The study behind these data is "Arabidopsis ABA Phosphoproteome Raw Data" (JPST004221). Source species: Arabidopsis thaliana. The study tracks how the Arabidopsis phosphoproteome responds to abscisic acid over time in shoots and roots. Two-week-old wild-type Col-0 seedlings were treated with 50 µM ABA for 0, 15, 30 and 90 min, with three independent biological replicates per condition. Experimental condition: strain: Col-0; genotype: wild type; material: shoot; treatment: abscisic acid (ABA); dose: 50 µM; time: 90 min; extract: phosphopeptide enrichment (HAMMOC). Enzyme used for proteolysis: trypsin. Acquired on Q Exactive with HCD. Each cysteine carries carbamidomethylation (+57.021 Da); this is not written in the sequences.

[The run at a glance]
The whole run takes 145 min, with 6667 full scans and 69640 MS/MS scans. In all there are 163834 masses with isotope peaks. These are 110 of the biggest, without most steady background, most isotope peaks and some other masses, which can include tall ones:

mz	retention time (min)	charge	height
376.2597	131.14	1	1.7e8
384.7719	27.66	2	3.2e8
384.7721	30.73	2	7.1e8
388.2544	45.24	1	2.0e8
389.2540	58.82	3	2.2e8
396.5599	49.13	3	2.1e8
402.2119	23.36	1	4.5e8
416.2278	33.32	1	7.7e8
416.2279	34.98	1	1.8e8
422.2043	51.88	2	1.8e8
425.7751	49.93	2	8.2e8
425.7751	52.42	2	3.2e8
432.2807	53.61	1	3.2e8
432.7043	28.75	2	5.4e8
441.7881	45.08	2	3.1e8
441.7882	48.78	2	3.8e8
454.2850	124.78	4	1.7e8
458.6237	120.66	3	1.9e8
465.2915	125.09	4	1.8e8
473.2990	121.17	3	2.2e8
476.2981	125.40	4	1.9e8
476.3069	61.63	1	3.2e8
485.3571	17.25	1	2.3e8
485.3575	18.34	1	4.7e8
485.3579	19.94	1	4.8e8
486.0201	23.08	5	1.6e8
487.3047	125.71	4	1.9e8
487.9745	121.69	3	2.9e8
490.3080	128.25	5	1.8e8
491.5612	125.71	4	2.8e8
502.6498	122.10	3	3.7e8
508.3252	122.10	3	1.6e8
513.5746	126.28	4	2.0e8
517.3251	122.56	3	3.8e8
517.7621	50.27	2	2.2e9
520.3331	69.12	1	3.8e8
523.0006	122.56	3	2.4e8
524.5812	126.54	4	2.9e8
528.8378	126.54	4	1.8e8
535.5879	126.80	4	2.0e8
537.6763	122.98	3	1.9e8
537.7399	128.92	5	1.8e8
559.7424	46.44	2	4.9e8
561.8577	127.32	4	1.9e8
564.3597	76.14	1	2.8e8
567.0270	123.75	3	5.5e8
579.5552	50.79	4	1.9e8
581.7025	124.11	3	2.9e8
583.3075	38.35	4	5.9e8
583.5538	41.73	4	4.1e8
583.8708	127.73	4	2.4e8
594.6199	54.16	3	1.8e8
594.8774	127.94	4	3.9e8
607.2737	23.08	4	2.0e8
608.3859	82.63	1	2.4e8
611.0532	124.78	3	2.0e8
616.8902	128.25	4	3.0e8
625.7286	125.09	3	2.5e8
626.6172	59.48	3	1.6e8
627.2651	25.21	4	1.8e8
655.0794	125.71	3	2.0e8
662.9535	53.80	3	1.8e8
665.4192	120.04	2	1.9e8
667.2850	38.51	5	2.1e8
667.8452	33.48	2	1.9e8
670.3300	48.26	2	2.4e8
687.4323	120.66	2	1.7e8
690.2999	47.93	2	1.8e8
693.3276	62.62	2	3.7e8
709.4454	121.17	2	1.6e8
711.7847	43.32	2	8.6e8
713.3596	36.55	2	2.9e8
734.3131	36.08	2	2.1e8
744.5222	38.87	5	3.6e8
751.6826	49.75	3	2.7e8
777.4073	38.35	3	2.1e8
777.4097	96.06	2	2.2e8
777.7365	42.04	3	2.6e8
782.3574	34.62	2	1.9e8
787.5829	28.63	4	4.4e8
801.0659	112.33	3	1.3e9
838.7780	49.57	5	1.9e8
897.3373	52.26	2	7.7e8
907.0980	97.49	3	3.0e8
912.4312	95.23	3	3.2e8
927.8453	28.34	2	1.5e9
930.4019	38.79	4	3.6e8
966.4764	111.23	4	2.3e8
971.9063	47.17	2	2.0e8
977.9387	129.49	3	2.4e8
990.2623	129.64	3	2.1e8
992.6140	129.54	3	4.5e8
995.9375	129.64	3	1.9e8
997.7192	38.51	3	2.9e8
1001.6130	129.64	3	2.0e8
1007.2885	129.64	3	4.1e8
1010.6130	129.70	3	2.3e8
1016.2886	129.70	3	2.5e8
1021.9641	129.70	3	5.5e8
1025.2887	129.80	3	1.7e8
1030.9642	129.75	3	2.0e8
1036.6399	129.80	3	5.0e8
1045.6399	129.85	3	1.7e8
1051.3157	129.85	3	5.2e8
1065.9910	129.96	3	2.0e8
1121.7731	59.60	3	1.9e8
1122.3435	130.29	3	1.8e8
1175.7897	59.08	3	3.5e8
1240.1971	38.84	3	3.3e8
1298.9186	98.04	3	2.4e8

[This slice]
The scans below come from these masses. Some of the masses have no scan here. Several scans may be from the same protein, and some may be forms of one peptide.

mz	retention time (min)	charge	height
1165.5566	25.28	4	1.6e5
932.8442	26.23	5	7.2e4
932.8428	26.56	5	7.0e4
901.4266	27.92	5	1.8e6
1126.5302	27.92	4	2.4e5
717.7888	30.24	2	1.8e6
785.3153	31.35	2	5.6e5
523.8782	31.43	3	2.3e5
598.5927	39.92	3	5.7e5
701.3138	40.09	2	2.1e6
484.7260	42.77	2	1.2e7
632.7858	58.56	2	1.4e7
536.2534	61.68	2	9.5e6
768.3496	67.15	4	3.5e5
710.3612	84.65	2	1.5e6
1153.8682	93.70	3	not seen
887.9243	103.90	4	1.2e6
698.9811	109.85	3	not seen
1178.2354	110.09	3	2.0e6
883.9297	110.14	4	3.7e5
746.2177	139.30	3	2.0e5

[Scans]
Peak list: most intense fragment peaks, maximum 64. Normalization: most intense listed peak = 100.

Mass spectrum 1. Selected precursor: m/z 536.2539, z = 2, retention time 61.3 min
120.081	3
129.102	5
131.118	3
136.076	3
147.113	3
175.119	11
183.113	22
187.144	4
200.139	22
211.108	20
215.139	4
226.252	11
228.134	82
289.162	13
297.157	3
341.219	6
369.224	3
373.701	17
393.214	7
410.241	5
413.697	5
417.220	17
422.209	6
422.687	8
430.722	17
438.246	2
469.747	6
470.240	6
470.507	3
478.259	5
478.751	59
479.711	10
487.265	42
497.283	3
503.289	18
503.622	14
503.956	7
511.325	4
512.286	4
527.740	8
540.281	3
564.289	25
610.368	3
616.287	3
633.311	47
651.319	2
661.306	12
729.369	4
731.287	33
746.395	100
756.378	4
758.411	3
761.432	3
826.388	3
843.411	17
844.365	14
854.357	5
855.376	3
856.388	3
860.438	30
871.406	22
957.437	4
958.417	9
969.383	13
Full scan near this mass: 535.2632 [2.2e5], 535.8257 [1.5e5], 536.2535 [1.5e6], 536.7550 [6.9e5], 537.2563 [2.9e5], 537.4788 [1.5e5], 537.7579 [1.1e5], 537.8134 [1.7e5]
Fragment assignments: Imm-F = 120.081 | y1 = 175.119 | a2 = 200.139 | b2-17 = 211.108 | b2 = 228.134 | y2 = 289.162 | b3 = 341.219 | y6-98^2 = 373.701 | b4-98 = 410.241 | y3 = 417.220 | y6^2 = 422.687 | y7-98^2 = 430.722 | y7^2 = 479.711 | parent-98^2 = 487.265 | parent-17^2 = 527.740 | y4 = 564.289 | y5-98 = 633.311 | y5 = 731.287 | y6-98 = 746.395 | y6 = 844.365 | y7-98 = 860.438 | y7 = 958.417
Proposed sequence: LNLS[Phospho]FQNR - confident, 99%
Protein: Probable calcium-binding protein CML41 (CML41, Q8L3R2)

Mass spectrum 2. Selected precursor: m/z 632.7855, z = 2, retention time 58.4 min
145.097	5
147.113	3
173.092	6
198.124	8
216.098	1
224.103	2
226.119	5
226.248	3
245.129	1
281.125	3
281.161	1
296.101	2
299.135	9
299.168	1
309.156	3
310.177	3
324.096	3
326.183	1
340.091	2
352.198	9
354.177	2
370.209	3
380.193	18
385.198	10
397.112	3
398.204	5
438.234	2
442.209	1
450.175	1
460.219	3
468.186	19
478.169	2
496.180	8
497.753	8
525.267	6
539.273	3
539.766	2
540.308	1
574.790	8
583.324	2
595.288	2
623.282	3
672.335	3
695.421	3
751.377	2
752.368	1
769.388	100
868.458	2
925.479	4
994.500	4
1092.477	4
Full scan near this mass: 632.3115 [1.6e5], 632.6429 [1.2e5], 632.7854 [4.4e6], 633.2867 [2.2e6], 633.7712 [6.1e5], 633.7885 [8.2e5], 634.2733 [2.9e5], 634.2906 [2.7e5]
Fragment assignments: a2 = 145.097 | y1 = 147.113 | b2 = 173.092 | internal-SQ = 216.098 | internal-PF = 245.129 | b4-98 = 299.135 | y2 = 310.177 | internal-S[Phospho]GV = 324.096 | b3 = 340.091 | y6^2 = 385.198 | b4 = 397.112 | b5-98 = 398.204 | y3 = 438.234 | internal-PFSQ = 460.219 | a5 = 468.186 | b5-18 = 478.169 | b5 = 496.180 | y9-98^2 = 497.753 | y4 = 525.267 | internal-PFSQY = 623.282 | y5 = 672.335 | y6-18 = 751.377 | y6-17 = 752.368 | y6 = 769.388 | y7 = 868.458 | y8 = 925.479 | y9-98 = 994.500 | y9 = 1092.477
Proposed sequence: ATS[Phospho]GVPFSQYK - confident, 99%
Protein: Protein VAC14 homolog (VAC14, Q9ZU97)

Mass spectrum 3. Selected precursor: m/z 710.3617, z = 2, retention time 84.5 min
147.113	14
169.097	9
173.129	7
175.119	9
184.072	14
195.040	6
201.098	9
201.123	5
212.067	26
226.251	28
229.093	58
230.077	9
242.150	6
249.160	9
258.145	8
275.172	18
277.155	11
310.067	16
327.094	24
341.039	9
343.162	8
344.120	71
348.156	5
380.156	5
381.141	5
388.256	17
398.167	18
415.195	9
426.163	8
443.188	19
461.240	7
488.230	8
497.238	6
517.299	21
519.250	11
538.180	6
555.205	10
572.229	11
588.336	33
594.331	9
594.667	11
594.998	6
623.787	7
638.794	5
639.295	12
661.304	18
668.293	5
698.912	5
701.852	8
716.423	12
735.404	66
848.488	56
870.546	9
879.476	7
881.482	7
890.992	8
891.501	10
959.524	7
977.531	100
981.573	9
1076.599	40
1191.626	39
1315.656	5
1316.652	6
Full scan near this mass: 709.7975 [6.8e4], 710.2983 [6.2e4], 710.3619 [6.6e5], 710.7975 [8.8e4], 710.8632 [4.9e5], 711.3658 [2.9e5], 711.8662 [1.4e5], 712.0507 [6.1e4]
Fragment assignments: y1 = 147.113 | a2 = 201.098 | b2-17 = 212.067 | b2 = 229.093 | internal-ND = 230.077 | internal-LQ = 242.150 | y2-17 = 258.145 | y2 = 275.172 | b3-17 = 327.094 | b3 = 344.120 | internal-FAE = 348.156 | y3 = 388.256 | a4 = 415.195 | b4-17 = 426.163 | b4 = 443.188 | internal-ELFA = 461.240 | y4 = 517.299 | b5-17 = 555.205 | b5 = 572.229 | y5 = 588.336 | b6-17 = 668.293 | parent-17^2 = 701.852 | y6 = 735.404 | y7 = 848.488 | y8-18 = 959.524 | y8 = 977.531 | y9 = 1076.599 | y10 = 1191.626
Proposed sequence: NNDVELFAELQK - confident, 99%
Protein: Rhodanese-like/PpiC domain-containing protein 12, chloroplastic (At5g19370, Q93WI0)

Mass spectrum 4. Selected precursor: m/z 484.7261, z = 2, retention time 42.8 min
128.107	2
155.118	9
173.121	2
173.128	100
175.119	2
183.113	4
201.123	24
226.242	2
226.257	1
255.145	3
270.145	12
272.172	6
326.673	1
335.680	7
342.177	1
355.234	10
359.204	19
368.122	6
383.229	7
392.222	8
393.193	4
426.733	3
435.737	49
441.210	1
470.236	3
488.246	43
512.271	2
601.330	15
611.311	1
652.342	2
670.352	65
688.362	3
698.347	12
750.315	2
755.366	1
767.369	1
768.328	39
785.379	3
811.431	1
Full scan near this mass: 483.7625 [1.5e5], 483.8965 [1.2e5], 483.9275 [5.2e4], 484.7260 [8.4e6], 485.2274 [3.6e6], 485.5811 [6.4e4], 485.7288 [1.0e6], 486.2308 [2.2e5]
Fragment assignments: a2 = 173.128 | y1 = 175.119 | b2-18 = 183.113 | b2 = 201.123 | y2-17 = 255.145 | b3-98 = 270.145 | y2 = 272.172 | y6-98^2 = 335.680 | y3-17 = 342.177 | y3 = 359.204 | b3 = 368.122 | b4-98 = 383.229 | y7-98^2 = 392.222 | parent-98^2 = 435.737 | y7^2 = 441.210 | y4-18 = 470.236 | y4 = 488.246 | b5-98 = 512.271 | y5 = 601.330 | y6-98 = 670.352 | y6-18 = 750.315 | y6 = 768.328
Proposed sequence: SIS[Phospho]IESPR - confident, 99%
Protein: ABC transporter C family member 14 (ABCC14, Q9LZJ5)

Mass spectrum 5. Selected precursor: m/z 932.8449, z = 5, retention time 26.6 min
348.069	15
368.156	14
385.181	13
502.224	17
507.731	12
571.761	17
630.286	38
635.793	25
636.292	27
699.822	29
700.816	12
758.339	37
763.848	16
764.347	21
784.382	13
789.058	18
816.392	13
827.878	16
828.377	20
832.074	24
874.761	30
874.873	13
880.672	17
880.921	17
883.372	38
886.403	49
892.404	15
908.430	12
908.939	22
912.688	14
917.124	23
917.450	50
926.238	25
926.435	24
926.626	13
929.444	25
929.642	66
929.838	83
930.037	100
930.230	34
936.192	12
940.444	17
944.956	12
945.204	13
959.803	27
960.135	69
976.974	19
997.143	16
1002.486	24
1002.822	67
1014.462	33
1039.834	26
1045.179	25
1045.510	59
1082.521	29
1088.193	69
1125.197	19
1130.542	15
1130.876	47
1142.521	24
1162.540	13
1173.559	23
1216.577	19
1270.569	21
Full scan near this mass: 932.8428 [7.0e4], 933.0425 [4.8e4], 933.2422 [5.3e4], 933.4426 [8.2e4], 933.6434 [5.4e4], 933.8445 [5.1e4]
Fragment assignments: internal-QQQ = 385.181 | b4 = 502.224 | b8^2 = 507.731 | b9^2 = 571.761 | b5 = 630.286 | b10^2 = 635.793 | b10^2+i = 636.292 | b11^2 = 699.822 | b6 = 758.339 | b12^2 = 763.848 | b12^2+i = 764.347 | y22^3 = 789.058 | b13^2 = 827.878 | b13^2+i = 828.377 | b7 = 886.403 | y25^3 = 917.124 | y26^3 = 959.803 | y26^3+i = 960.135 | y19^2 = 976.974 | y27^3 = 1002.486 | y27^3+i = 1002.822 | b8 = 1014.462 | y28^3 = 1045.179 | y28^3+i = 1045.510 | y30^3 = 1130.542 | y30^3+i = 1130.876 | b9 = 1142.521 | b10 = 1270.569
Proposed sequence: RSEEQQQQQQQQQQQQQQQQRPPPSSTSSSVADNNRPPSR selected as M+1 - doubtful, 30% or RSEEQQQQQQQQQQ[Deamidated]QQQQQQRPPPSSTSSSVADNNRPPSR - doubtful, 15% or RSEEQQQQQQQQQ[Deamidated]QQQQQQQRPPPSSTSSSVADNNRPPSR - doubtful, 10% or RSEEQQQQQQQQ[Deamidated]QQQQQQQQRPPPSSTSSSVADNNRPPSR - doubtful, 5% or anything else - tentative, 40%
Protein: Protein VAC14 homolog (VAC14, Q9ZU97), if the peptide is right

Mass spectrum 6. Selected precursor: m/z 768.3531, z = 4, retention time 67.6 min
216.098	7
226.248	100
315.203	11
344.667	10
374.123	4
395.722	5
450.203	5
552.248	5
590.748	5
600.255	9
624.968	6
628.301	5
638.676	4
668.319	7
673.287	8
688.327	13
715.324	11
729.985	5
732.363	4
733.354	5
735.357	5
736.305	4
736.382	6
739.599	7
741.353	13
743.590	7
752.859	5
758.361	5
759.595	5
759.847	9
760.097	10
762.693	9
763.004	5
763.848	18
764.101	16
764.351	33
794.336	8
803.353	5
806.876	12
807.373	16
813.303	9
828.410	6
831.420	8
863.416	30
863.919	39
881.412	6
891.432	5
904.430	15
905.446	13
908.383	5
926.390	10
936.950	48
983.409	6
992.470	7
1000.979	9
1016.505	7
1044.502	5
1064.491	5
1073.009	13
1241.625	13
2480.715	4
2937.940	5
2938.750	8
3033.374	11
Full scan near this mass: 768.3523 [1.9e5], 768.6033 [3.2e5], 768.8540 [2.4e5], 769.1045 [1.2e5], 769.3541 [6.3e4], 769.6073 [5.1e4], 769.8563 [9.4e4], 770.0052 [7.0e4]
Fragment assignments: y3 = 315.203 | b11-18^2 = 590.748 | y17^3 = 624.968 | b6-98 = 628.301 | b12^2 = 673.287 | b7-98 = 715.324 | y14^2 = 733.354 | parent-18^4 = 763.848 | parent-17^4 = 764.101 | parent-17^4+i = 764.351 | b14-18^2 = 794.336 | b14^2 = 803.353 | y15^2 = 806.876 | y15^2+i = 807.373 | b7 = 813.303 | b8-98 = 828.410 | y16-64^2 = 831.420 | y16^2 = 863.416 | y16^2+i = 863.919 | b8-18 = 908.383 | b8 = 926.390 | y17^2 = 936.950 | b9 = 983.409 | y18-17^2 = 992.470 | y18^2 = 1000.979 | y10 = 1016.505 | y19^2 = 1044.502 | y20-17^2 = 1064.491 | y20^2 = 1073.009 | y12 = 1241.625
Proposed sequence: LSKS[Phospho]DDSLGSQFLM[Oxidation]SHPQASTGQQEPAK - tentative, 45% or LS[Phospho]KSDDSLGSQFLM[Oxidation]SHPQASTGQQEPAK - tentative, 40% or anything else - doubtful, 15%
Same sequence; the site is what is uncertain.
Protein: Protein kinase domain-containing protein (At1g16270, A0A5S9UQU0)

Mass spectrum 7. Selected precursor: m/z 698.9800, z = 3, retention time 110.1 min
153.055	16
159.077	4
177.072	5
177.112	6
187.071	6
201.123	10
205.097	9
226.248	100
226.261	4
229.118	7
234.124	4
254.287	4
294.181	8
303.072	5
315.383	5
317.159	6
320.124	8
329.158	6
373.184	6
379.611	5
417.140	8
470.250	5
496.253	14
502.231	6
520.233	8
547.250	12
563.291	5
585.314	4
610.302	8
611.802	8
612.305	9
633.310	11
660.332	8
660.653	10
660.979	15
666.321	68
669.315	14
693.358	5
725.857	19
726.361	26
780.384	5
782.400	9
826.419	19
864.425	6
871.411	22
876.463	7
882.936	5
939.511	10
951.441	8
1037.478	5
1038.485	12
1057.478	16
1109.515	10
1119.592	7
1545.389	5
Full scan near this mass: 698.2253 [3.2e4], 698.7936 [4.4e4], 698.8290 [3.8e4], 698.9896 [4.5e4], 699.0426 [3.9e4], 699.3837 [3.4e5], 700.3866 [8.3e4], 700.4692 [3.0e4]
Fragment assignments: a2 = 303.072 | y5^2 = 317.159 | b3-98 = 320.124 | y4 = 496.253 | b5-98 = 547.250 | y11^2 = 611.802 | y11^2+i = 612.305 | y5 = 633.310 | b6-98 = 660.332 | parent-98^3 = 666.321 | y12^2 = 669.315 | y13^2 = 725.857 | y13^2+i = 726.361 | y6 = 780.384 | y14^2 = 782.400 | y16^2 = 882.936 | y8 = 951.441 | y9 = 1038.485 | y10 = 1109.515
Proposed sequence: S[Phospho]YSNLLDLASGNFHSFSR - fairly confident, 90% or SYS[Phospho]NLLDLASGNFHSFSR - doubtful, 5%
Same sequence; the site is what is uncertain.
Protein: Alpha,alpha-trehalose-phosphate synthase [UDP-forming] 5 (TPS5, O23617)

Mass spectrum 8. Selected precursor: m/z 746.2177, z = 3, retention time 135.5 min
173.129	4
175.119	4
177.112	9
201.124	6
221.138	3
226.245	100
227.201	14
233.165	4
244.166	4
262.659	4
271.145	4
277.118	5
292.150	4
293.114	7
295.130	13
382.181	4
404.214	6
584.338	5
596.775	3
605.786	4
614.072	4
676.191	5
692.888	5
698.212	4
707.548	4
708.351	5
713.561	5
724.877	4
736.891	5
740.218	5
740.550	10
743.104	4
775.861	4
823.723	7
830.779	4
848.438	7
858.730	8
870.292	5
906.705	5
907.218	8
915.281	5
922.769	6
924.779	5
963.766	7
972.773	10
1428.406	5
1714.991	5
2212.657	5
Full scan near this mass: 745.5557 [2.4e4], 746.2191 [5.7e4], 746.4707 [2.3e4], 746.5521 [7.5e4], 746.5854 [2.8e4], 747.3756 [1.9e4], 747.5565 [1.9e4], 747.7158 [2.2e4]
Fragment assignments: nothing assigned
Proposed sequence: unknown

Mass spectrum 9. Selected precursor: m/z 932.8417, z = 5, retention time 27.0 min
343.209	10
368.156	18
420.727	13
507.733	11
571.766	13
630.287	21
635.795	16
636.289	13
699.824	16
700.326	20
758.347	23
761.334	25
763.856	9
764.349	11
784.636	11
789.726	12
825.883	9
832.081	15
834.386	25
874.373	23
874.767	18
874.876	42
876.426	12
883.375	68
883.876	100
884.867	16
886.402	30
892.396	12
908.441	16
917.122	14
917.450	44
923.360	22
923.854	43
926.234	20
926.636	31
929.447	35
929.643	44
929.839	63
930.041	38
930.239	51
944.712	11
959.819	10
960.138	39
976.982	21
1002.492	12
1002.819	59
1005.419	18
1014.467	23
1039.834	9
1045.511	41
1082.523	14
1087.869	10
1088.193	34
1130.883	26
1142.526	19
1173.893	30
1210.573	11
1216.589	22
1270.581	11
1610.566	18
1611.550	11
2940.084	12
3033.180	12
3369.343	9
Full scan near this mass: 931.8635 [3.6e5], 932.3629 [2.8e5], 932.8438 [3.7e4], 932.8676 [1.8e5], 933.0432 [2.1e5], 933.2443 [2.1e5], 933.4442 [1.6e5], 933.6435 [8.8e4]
Fragment assignments: y7^2 = 420.727 | b8^2 = 507.733 | b9^2 = 571.766 | b5 = 630.287 | b10^2 = 635.795 | b11^2 = 699.824 | b11^2+i = 700.326 | b6 = 758.347 | b12^2 = 763.856 | b7 = 886.402 | b14^2 = 892.396 | y25^3 = 917.122 | y25^3+i = 917.450 | parent-17^5 = 929.447 | parent-17^5+i = 929.643 | parent-17^5+2i = 929.839 | parent-17^5+3i = 930.041 | y26^3 = 959.819 | y19^2 = 976.982 | y27^3 = 1002.492 | b8 = 1014.467 | y28^3 = 1045.511 | y29^3 = 1088.193 | y30^3 = 1130.883 | b9 = 1142.526 | b10 = 1270.581
Proposed sequence: RSEEQQQQQQQQQ[Deamidated]QQQQQQQRPPPSSTSSSVADNNRPPSR - doubtful, 15% or RSEEQQQQQQQQ[Deamidated]QQQQQQQQRPPPSSTSSSVADNNRPPSR - doubtful, 15% or RSEEQQQQQQQQQQ[Deamidated]QQQQQQRPPPSSTSSSVADNNRPPSR - doubtful, 10% or RSEEQQQQQQQQQQQQQQQQRPPPSSTSSSVADNNRPPSR selected as M+1 - doubtful, 10% or anything else - tentative, 50%
Protein: Protein VAC14 homolog (VAC14, Q9ZU97), if the peptide is right

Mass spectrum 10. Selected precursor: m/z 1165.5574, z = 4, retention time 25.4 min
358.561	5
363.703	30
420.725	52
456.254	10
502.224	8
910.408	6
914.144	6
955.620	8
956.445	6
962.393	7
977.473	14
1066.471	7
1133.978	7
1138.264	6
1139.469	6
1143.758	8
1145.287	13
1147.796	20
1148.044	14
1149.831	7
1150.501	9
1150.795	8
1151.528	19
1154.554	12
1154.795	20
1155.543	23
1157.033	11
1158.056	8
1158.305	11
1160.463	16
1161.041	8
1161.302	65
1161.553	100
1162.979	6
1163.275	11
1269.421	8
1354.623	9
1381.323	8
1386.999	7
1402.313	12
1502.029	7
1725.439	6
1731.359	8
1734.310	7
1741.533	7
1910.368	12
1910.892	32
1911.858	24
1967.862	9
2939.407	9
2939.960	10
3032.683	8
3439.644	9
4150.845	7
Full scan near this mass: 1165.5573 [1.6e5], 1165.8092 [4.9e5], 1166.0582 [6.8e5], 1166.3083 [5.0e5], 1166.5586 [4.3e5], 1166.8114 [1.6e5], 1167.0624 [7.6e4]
Fragment assignments: y6^2 = 363.703 | y7^2 = 420.725 | y4 = 456.254 | b4 = 502.224 | b18^2 = 1148.044 | parent-18^4 = 1161.041 | parent-17^4 = 1161.302 | parent-17^4+i = 1161.553 | b33^2 = 1910.368 | b15 = 1910.892
Proposed sequence: RSEEQQQQQQQQQQQQQQQQRPPPSSTSSSVADNNRPPSR - tentative, 60% or anything else - tentative, 40%
Protein: Protein VAC14 homolog (VAC14, Q9ZU97), if the peptide is right

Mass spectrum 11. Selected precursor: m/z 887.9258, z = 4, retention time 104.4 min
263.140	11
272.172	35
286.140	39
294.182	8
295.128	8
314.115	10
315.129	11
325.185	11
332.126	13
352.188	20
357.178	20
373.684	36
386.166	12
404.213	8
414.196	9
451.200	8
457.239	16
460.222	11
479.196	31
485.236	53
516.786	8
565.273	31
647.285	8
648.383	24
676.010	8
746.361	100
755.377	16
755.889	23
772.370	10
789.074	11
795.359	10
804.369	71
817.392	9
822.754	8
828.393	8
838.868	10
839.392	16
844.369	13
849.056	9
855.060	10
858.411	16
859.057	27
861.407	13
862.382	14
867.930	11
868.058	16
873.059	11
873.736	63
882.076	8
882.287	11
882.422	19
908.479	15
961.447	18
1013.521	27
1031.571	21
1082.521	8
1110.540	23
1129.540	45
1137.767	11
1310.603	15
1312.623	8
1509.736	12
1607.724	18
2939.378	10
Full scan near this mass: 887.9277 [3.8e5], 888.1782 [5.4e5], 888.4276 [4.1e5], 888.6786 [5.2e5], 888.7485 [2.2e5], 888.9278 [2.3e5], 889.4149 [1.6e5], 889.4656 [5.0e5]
Fragment assignments: y2 = 272.172 | b3 = 286.140 | internal-PSM[Oxidation]-18 = 314.115 | internal-PIN = 325.185 | internal-PSM[Oxidation] = 332.126 | b4 = 357.178 | y6^2 = 373.684 | b5 = 414.196 | a6 = 457.239 | internal-PSM[Oxidation]F = 479.196 | b6 = 485.236 | y11^2 = 565.273 | internal-PSM[Oxidation]FPA = 647.285 | y6-98 = 648.383 | y6 = 746.361 | y15-98^2 = 755.377 | y15-64^2 = 772.370 | y15-18^2 = 795.359 | y15^2 = 804.369 | y7 = 817.392 | b10 = 908.479 | y9 = 961.447 | y11-98 = 1031.571 | y11 = 1129.540 | y15-98 = 1509.736 | y15 = 1607.724
Proposed sequence: DAVAGAPINVTGSASGSNSATIPSM[Oxidation]FPAGSAPPLS[Phospho]PR - fairly confident, 90%
Protein: Serine/threonine protein phosphatase 2A regulatory subunit B''beta (B''BETA, Q5QIT3) (or a close relative)

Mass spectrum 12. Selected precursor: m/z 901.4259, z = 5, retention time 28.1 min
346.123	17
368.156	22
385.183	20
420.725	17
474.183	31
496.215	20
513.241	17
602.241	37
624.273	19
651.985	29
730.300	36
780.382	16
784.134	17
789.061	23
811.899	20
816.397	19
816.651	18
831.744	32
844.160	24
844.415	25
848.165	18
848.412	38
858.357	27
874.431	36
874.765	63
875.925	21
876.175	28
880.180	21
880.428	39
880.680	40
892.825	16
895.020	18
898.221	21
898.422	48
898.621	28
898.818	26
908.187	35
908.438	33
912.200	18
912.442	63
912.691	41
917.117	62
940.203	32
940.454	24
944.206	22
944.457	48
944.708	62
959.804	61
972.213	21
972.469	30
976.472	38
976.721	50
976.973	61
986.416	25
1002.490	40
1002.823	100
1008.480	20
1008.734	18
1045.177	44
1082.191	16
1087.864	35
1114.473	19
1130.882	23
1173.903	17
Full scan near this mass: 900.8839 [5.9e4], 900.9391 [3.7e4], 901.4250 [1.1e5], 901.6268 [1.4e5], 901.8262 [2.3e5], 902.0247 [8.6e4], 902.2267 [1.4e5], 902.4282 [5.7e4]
Fragment assignments: b3 = 346.123 | internal-QQQ = 385.183 | y7^2 = 420.725 | b4 = 474.183 | internal-QQQQ = 513.241 | b5 = 602.241 | b6 = 730.300 | y22^3 = 789.061 | y23^3 = 831.744 | b7 = 858.357 | y24^3 = 874.431 | y24^3+i = 874.765 | y25^3 = 917.117 | y26^3 = 959.804 | y19^2 = 976.973 | b8 = 986.416 | y27^3 = 1002.490 | y27^3+i = 1002.823 | y28^3 = 1045.177 | y29^3 = 1087.864 | b9 = 1114.473
Proposed sequence: SEEQQQQQQQQQQQQQQQQRPPPSSTSSSVADNNRPPSR - fairly confident, 90%
Protein: Protein VAC14 homolog (VAC14, Q9ZU97)

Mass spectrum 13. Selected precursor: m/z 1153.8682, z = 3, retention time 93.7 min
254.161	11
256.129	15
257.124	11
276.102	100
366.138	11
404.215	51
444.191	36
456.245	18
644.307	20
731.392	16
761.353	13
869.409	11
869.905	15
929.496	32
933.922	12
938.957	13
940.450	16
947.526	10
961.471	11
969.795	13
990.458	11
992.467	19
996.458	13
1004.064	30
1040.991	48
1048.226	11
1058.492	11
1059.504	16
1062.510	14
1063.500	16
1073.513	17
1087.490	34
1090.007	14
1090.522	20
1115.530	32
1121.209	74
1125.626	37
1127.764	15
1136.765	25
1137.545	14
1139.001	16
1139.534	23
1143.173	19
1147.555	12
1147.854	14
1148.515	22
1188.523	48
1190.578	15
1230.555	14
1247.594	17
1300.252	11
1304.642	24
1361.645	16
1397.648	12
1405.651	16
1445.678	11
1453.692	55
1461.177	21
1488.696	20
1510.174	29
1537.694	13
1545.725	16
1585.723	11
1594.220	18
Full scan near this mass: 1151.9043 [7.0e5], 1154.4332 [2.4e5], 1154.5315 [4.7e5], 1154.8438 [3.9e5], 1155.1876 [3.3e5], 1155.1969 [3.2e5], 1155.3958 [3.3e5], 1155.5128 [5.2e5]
Fragment assignments: b3-18 = 256.129 | b5-98 = 456.245 | y14^2 = 869.409 | y14^2+i = 869.905 | y15^2 = 933.922 | y16^2 = 990.458 | y17^2 = 1040.991 | b19-18^2 = 1059.504 | y18^2 = 1090.522 | parent-98^3 = 1121.209 | parent-18^3 = 1147.854 | y20^2 = 1190.578 | y21^2 = 1247.594 | y22^2 = 1304.642 | y23^2 = 1361.645 | y25^2 = 1453.692 | b29-98^2 = 1594.220
Proposed sequence: VSSLS[Phospho]PSNNNSLVTIERPCESLNQNFSETR - tentative, 60% or VSS[Phospho]LSPSNNNSLVTIERPCESLNQNFSETR - doubtful, 15% or VS[Phospho]SLSPSNNNSLVTIERPCESLNQNFSETR - doubtful, 10%
Same sequence; the site is what is uncertain.
Protein: GATA transcription factor 27 (GATA27, Q5PP38)

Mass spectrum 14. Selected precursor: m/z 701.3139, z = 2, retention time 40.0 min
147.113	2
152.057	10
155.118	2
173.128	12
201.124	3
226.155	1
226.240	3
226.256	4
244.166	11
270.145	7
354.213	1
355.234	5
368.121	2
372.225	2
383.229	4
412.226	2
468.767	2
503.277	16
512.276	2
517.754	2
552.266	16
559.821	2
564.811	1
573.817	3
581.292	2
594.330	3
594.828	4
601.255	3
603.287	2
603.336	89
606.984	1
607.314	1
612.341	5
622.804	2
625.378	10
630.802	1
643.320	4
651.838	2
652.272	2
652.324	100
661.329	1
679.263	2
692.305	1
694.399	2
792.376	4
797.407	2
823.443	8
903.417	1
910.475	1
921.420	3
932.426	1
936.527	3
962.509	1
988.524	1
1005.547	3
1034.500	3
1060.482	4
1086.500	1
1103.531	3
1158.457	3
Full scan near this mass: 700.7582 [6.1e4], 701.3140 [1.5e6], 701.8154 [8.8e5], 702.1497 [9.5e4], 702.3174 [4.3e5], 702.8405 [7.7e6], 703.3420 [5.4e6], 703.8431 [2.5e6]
Relative to scan 4, this peptide measures about 433.18 Da heavier. The peaks in common include that scan's b2 and b3. Moved by the same mass: that scan's y3 to 792.376 (y6 here), y4 to 921.420 (y7 here), y5 to 1034.500 (y8 here).
Fragment assignments: y1 = 147.113 | a2 = 173.128 | b2 = 201.124 | y2-18 = 226.155 | y2 = 244.166 | b3-98 = 270.145 | y3-18 = 354.213 | b3 = 368.121 | y3 = 372.225 | b4-98 = 383.229 | y7-98^2 = 412.226 | y8-98^2 = 468.767 | b5-98 = 512.276 | y8^2 = 517.754 | y9-98^2 = 552.266 | y9^2 = 601.255 | y5 = 625.378 | parent-98^2 = 652.324 | b6-98 = 679.263 | parent-18^2 = 692.305 | y6-98 = 694.399 | y6 = 792.376 | y7-98 = 823.443 | y7-18 = 903.417 | y7 = 921.420 | b8-98 = 932.426 | y8-98 = 936.527 | y8 = 1034.500 | b9-98 = 1060.482 | y9-98 = 1103.531 | b9 = 1158.457
Proposed sequence: SIS[Phospho]IES[Phospho]PRQPK - confident, 99%
Protein: ABC transporter C family member 14 (ABCC14, Q9LZJ5)

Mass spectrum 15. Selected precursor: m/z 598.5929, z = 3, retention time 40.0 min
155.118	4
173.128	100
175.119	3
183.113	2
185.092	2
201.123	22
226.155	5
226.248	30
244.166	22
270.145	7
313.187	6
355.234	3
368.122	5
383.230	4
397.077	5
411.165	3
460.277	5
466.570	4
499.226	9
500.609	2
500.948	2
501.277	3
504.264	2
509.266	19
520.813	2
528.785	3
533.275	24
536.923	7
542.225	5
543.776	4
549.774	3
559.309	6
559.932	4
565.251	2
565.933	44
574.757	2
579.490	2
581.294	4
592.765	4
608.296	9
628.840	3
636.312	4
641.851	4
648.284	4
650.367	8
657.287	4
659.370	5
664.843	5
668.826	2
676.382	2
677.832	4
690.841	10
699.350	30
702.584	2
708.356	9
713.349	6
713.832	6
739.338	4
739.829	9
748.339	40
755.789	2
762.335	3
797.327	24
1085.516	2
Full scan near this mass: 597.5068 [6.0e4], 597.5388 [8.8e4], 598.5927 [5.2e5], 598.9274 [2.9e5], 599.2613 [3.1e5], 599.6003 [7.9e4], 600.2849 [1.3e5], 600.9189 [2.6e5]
Compared with scan 14, the neutral mass is about 392.14 Da heavier. The peaks in common include that scan's b2, b3 and y2. Shifted by that mass, divided by the ion's charge: scan 14's y8^2 to 713.832 (y11^2 here), y9^2 to 797.327 (y12^2 here).
Fragment assignments: a2 = 173.128 | b2-18 = 183.113 | b2 = 201.123 | y2-18 = 226.155 | y2 = 244.166 | b3-98 = 270.145 | y3-98 = 313.187 | b3 = 368.122 | b4-98 = 383.230 | y3 = 411.165 | y8-98^2 = 460.277 | y8^2 = 509.266 | y9-98^2 = 543.776 | parent-98^3 = 565.933 | y9^2 = 592.765 | y10-98^2 = 608.296 | y5 = 636.312 | y10-18^2 = 648.284 | y10^2 = 657.287 | y11-98^2 = 664.843 | y11^2 = 713.832 | y12-98^2 = 748.339 | y12^2 = 797.327
Proposed sequence: SIS[Phospho]IES[Phospho]PRQPKS[Phospho]PK - confident, 99%
Protein: ABC transporter C family member 14 (ABCC14, Q9LZJ5)

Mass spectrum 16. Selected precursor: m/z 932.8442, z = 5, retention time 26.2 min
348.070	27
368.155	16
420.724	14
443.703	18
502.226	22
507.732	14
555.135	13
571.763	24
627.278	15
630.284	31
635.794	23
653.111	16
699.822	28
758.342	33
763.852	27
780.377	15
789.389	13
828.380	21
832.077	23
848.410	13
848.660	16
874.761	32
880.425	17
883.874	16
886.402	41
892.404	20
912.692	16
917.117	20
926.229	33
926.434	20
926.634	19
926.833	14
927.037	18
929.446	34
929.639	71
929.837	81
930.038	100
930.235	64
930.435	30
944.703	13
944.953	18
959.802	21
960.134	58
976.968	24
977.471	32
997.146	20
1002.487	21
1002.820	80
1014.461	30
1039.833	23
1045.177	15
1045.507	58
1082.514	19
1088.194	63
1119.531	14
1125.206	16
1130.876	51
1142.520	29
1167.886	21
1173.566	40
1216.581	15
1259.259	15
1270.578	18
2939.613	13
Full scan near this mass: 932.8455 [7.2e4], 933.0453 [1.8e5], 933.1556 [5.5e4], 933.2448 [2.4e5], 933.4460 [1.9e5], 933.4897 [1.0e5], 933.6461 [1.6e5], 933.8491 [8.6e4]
Fragment assignments: b7^2 = 443.703 | b4 = 502.226 | b8^2 = 507.732 | b9^2 = 571.763 | b10-17^2 = 627.278 | b5 = 630.284 | b10^2 = 635.794 | b11^2 = 699.822 | b6 = 758.342 | b12^2 = 763.852 | y22^3 = 789.389 | y23^3 = 832.077 | y24^3 = 874.761 | b7 = 886.402 | parent-17^5 = 929.446 | parent-17^5+i = 929.639 | parent-17^5+2i = 929.837 | parent-17^5+3i = 930.038 | y26^3 = 960.134 | y19^2 = 977.471 | y27^3 = 1002.820 | b8 = 1014.461 | y28^3 = 1045.507 | y29^3 = 1088.194 | y30^3 = 1130.876 | b9 = 1142.520 | y31^3 = 1173.566 | b10 = 1270.578
Proposed sequence: RSEEQQQQQQQQQQQQQQQQRPPPSSTSSSVADNN[Deamidated]RPPSR - doubtful, 20% or RSEEQQQQQQQQQQQQQQQQRPPPSSTSSSVADN[Deamidated]NRPPSR - doubtful, 15% or RSEEQQQQQQQQQQQQQQQQRPPPSSTSSSVADNNRPPSR selected as M+1 - doubtful, 10% or RSEEQQQQQQQQQ[Deamidated]QQQQQQQRPPPSSTSSSVADNNRPPSR - doubtful, 5% or anything else - tentative, 50%
Protein: Protein VAC14 homolog (VAC14, Q9ZU97), if the peptide is right

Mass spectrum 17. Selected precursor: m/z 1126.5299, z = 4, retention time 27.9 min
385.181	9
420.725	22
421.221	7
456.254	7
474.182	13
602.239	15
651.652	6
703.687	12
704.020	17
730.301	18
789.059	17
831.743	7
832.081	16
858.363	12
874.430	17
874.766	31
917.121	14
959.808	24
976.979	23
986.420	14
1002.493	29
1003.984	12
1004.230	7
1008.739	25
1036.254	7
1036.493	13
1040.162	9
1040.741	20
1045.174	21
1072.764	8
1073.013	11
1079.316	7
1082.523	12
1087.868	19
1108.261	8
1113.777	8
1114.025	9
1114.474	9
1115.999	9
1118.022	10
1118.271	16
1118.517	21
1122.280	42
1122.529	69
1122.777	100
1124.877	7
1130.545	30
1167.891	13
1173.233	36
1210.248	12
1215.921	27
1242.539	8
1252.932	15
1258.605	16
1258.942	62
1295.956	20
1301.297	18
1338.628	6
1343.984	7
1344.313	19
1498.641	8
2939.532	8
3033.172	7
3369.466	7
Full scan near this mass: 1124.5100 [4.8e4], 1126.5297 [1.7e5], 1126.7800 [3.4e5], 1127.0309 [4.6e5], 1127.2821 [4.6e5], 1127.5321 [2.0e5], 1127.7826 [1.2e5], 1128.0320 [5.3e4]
The same neutral mass as scan 12, in a different charge state and at about the same time. Shared peaks include scan 12's y22^3, y23^3, y24^3, y25^3, y26^3, y27^3, y28^3 and y29^3.
Fragment assignments: internal-QQQ = 385.181 | y7^2 = 420.725 | y4 = 456.254 | b4 = 474.182 | b5 = 602.239 | y19^3 = 651.652 | y20^3 = 703.687 | y20^3+i = 704.020 | b6 = 730.301 | y22^3 = 789.059 | y23^3 = 831.743 | y23^3+i = 832.081 | b7 = 858.363 | y24^3 = 874.430 | y24^3+i = 874.766 | y25^3 = 917.121 | y26^3 = 959.808 | y19^2 = 976.979 | b8 = 986.420 | y27^3 = 1002.493 | y28^3 = 1045.174 | y29^3 = 1087.868 | b9 = 1114.474 | parent-17^4 = 1122.280 | parent-17^4+i = 1122.529 | parent-17^4+2i = 1122.777 | y30^3 = 1130.545 | y31^3 = 1173.233 | y32^3 = 1215.921 | b10 = 1242.539 | y33^3 = 1258.605 | y33^3+i = 1258.942 | y34^3 = 1301.297 | y35^3 = 1343.984 | y35^3+i = 1344.313 | b12 = 1498.641
Proposed sequence: SEEQQQQQQQQQQQQQQQQRPPPSSTSSSVADNNRPPSR - fairly confident, 90%
Protein: Protein VAC14 homolog (VAC14, Q9ZU97)

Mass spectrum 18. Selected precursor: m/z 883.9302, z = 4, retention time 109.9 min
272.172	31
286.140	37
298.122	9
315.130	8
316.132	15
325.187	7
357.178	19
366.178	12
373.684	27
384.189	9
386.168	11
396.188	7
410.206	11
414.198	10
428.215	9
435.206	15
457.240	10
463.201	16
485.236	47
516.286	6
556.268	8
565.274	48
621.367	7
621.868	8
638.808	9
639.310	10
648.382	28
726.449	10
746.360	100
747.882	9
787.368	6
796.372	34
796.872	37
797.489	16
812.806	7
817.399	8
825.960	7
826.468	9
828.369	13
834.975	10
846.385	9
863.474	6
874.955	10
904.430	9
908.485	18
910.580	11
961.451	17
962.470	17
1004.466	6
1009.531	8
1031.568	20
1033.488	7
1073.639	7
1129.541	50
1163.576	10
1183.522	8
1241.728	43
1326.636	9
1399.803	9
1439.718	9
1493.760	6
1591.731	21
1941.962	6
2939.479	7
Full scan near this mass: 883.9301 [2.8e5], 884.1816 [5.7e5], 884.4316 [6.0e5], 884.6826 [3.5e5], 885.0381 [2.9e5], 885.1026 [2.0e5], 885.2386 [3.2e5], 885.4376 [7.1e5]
Compared with scan 11, the neutral mass is about 15.98 Da lighter. The peaks in common include that scan's b10, y2, y6, y6^2, y7, y9, y11 and y11^2. Moved by the same mass, divided by the ion's charge: scan 11's y15 to 1591.731, y15^2 to 796.372.
Fragment assignments: y2 = 272.172 | b3 = 286.140 | internal-PSM-18 = 298.122 | internal-PSM = 316.132 | internal-PIN = 325.187 | b4 = 357.178 | y6^2 = 373.684 | internal-PAGSA = 384.189 | b5-18 = 396.188 | b5 = 414.198 | a6 = 457.240 | internal-PSMF = 463.201 | b6 = 485.236 | y11-98^2 = 516.286 | y11-18^2 = 556.268 | y11^2 = 565.274 | y12^2 = 638.808 | y12^2+i = 639.310 | y6-98 = 648.382 | y6 = 746.360 | y15-18^2 = 787.368 | y15^2 = 796.372 | y15^2+i = 796.872 | y7 = 817.399 | y9-98 = 863.474 | y8 = 904.430 | b10 = 908.485 | y9 = 961.451 | b11 = 1009.531 | y11-98 = 1031.568 | y11 = 1129.541 | y15-98 = 1493.760 | y15 = 1591.731 | b22 = 1941.962
Proposed sequence: DAVAGAPINVTGSASGSNSATIPSMFPAGSAPPLS[Phospho]PR - fairly confident, 90%
Protein: Serine/threonine protein phosphatase 2A regulatory subunit B''beta (B''BETA, Q5QIT3) (or a close relative)

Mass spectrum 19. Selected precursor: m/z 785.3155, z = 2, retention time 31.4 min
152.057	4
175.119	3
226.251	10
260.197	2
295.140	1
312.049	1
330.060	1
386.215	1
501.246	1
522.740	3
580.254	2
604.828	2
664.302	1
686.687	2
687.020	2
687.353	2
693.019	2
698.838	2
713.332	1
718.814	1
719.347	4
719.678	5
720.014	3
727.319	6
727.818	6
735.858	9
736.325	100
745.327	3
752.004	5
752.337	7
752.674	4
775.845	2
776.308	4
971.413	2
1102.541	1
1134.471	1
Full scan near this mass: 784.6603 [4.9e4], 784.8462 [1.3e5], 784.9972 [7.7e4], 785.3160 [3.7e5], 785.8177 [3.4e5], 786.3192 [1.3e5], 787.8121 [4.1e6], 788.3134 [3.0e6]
Fragment assignments: y1 = 175.119 | y3 = 501.246 | y7^2 = 522.740 | y8^2 = 580.254 | y10-98^2 = 664.302 | b7-98 = 713.332 | parent-98^2 = 736.325 | parent-18^2 = 776.308 | b9-98 = 971.413 | b10-98 = 1134.471
Proposed sequence: GSVS[Phospho]DREEEYYR - fairly confident, 90%
Protein: U11/U12 small nuclear ribonucleoprotein 35 kDa protein (SNRNP35, Q8VY74)

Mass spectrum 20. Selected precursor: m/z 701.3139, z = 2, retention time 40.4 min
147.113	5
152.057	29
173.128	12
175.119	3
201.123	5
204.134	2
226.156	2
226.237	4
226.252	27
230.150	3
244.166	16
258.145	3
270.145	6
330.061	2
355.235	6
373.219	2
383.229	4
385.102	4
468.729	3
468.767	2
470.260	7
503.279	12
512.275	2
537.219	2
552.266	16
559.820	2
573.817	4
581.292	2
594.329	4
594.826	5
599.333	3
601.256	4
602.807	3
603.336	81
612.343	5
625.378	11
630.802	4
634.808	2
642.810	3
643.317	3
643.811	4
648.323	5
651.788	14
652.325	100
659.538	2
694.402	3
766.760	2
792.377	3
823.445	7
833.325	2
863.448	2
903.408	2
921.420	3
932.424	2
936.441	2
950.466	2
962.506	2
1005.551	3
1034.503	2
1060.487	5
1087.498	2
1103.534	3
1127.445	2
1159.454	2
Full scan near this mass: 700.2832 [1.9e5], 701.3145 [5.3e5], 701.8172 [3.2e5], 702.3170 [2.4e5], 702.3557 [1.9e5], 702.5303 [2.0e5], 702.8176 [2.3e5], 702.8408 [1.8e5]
The same precursor as scan 14 and at about the same time. Shared peaks include scan 14's b2, y1, y2, y5, y6, y7, y8 and y9^2.
Fragment assignments: y1 = 147.113 | a2 = 173.128 | b2 = 201.123 | y2-18 = 226.156 | y2 = 244.166 | b3-98 = 270.145 | b4-98 = 383.229 | y8-98^2 = 468.767 | b5-98 = 512.275 | y9-98^2 = 552.266 | y9^2 = 601.256 | y5 = 625.378 | parent-98^2 = 652.325 | y6-98 = 694.402 | y6 = 792.377 | y7-98 = 823.445 | y7-18 = 903.408 | y7 = 921.420 | b8-98 = 932.424 | y8 = 1034.503 | b9-98 = 1060.487 | y9-98 = 1103.534
Proposed sequence: SIS[Phospho]IES[Phospho]PRQPK - confident, 99%
Protein: ABC transporter C family member 14 (ABCC14, Q9LZJ5)

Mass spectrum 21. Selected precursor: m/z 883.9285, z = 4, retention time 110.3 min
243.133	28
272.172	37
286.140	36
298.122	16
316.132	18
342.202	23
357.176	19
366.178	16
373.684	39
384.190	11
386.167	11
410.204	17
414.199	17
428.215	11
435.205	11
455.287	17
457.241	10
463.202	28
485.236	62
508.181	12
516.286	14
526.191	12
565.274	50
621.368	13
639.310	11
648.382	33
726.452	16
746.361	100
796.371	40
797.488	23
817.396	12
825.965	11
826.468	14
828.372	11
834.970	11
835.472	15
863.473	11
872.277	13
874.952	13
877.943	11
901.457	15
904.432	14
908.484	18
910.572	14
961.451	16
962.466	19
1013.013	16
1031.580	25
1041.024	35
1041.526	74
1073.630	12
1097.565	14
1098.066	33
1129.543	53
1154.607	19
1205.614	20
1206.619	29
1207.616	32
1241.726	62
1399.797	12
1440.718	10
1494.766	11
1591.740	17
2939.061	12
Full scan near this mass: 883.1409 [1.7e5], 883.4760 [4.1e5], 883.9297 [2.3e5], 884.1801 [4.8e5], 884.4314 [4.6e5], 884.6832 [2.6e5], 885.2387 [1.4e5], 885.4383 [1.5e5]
The same precursor as scan 18 and at about the same time. Recurring here: scan 18's y6^2, y7, y8, y9, y11, y11^2, y15 and y15^2.
Fragment assignments: y2 = 272.172 | b3 = 286.140 | internal-PSM-18 = 298.122 | internal-PSM = 316.132 | b4 = 357.176 | y6^2 = 373.684 | internal-PAGSA = 384.190 | b5 = 414.199 | a6 = 457.241 | internal-PSMF = 463.202 | b6 = 485.236 | y11-98^2 = 516.286 | y11^2 = 565.274 | y6-98 = 648.382 | y6 = 746.361 | y15^2 = 796.371 | y7 = 817.396 | y9-98 = 863.473 | y8 = 904.432 | b10 = 908.484 | y9 = 961.451 | y11 = 1129.543 | b14-18 = 1206.619 | b14-18+i = 1207.616 | y15 = 1591.740
Proposed sequence: DAVAGAPINVTGSASGSNSATIPSMFPAGSAPPLS[Phospho]PR - fairly confident, 90%
Protein: Serine/threonine protein phosphatase 2A regulatory subunit B''beta (B''BETA, Q5QIT3) (or a close relative)

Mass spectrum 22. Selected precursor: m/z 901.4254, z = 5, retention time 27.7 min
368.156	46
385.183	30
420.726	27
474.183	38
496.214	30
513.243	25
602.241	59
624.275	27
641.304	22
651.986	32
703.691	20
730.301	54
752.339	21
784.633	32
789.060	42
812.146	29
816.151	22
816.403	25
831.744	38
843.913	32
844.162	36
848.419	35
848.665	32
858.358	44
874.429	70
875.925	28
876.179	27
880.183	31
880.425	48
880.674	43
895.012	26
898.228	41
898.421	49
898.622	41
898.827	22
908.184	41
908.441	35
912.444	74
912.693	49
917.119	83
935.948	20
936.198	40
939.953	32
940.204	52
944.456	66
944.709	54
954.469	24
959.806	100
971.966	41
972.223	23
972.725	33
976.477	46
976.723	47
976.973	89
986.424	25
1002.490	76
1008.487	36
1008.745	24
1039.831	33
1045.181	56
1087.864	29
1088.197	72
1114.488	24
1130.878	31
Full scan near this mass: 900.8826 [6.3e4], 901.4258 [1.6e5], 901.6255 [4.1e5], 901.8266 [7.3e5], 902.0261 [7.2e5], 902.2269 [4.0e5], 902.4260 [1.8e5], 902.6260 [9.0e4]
The same neutral mass as scan 17, at another charge and at about the same time. The peaks in common include that scan's y22^3, y23^3, y24^3, y25^3, y26^3, y27^3, y28^3 and y29^3.
Fragment assignments: internal-QQQ = 385.183 | y7^2 = 420.726 | b4 = 474.183 | internal-QQQQ = 513.243 | b5 = 602.241 | y20^3 = 703.691 | b6 = 730.301 | y22^3 = 789.060 | y23^3 = 831.744 | b7 = 858.358 | y24^3 = 874.429 | y25^3 = 917.119 | y26^3 = 959.806 | y19^2 = 976.973 | b8 = 986.424 | y27^3 = 1002.490 | y9-18 = 1008.487 | y28^3 = 1045.181 | y29^3 = 1087.864 | y29^3+i = 1088.197 | b9 = 1114.488
Proposed sequence: SEEQQQQQQQQQQQQQQQQRPPPSSTSSSVADNNRPPSR - fairly confident, 90%
Protein: Protein VAC14 homolog (VAC14, Q9ZU97)

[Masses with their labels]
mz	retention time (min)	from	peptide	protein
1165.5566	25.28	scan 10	RSEEQQQQQQQQQQQQQQQQRPPPSSTSSSVADNNRPPSR (uncertain)	VAC14, if the peptide is right
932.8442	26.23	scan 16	RSEEQQQQQQQQQQQQQQQQRPPPSSTSSSVADNN[Deamidated]RPPSR (only a guess)	VAC14, if the peptide is right
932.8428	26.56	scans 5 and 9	RSEEQQQQQQQQQQQQQQQQRPPPSSTSSSVADNNRPPSR selected as M+1 (only a guess)	VAC14, if the peptide is right
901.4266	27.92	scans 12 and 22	SEEQQQQQQQQQQQQQQQQRPPPSSTSSSVADNNRPPSR	VAC14
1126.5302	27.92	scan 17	SEEQQQQQQQQQQQQQQQQRPPPSSTSSSVADNNRPPSR	VAC14
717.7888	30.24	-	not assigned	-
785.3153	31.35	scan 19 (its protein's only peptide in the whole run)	GSVS[Phospho]DREEEYYR	SNRNP35 (rests on one peptide)
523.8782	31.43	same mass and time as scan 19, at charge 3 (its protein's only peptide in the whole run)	GSVS[Phospho]DREEEYYR	SNRNP35 (rests on one peptide)
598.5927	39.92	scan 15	SIS[Phospho]IES[Phospho]PRQPKS[Phospho]PK	ABCC14
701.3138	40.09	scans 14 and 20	SIS[Phospho]IES[Phospho]PRQPK	ABCC14
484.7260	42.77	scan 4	SIS[Phospho]IESPR	ABCC14
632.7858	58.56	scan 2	ATS[Phospho]GVPFSQYK	VAC14
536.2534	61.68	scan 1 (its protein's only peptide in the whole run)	LNLS[Phospho]FQNR	CML41 (rests on one peptide)
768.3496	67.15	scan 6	LSKS[Phospho]DDSLGSQFLM[Oxidation]SHPQASTGQQEPAK (site uncertain)	Protein kinase domain-containing protein (A0A5S9UQU0)
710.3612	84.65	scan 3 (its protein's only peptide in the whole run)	NNDVELFAELQK	At5g19370 (rests on one peptide)
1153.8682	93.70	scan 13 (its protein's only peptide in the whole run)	VSSLS[Phospho]PSNNNSLVTIERPCESLNQNFSETR (site uncertain)	GATA27 (rests on one peptide)
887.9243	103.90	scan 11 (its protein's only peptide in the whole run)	DAVAGAPINVTGSASGSNSATIPSM[Oxidation]FPAGSAPPLS[Phospho]PR	B''BETA (or a close relative) (rests on one peptide)
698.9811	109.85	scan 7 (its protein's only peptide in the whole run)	S[Phospho]YSNLLDLASGNFHSFSR (site uncertain)	TPS5 (rests on one peptide)
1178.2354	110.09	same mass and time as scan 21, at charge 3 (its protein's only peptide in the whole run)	DAVAGAPINVTGSASGSNSATIPSMFPAGSAPPLS[Phospho]PR	B''BETA (or a close relative) (rests on one peptide)
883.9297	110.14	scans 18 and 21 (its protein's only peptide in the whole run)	DAVAGAPINVTGSASGSNSATIPSMFPAGSAPPLS[Phospho]PR	B''BETA (or a close relative) (rests on one peptide)
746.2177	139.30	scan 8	not assigned	-

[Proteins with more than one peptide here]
- Scans 2, 12, 17 and 22: 2 peptides of Protein VAC14 homolog (VAC14, Q9ZU97). These scans cover residues 622-632 and 694-732 of its 743 residues. Scans 5, 9, 10 and 16 may belong here too.
- Scans 4, 14, 15 and 20: 3 peptides of ABC transporter C family member 14 (ABCC14, Q9LZJ5). These scans cover residues 892-905 of its 1539 residues.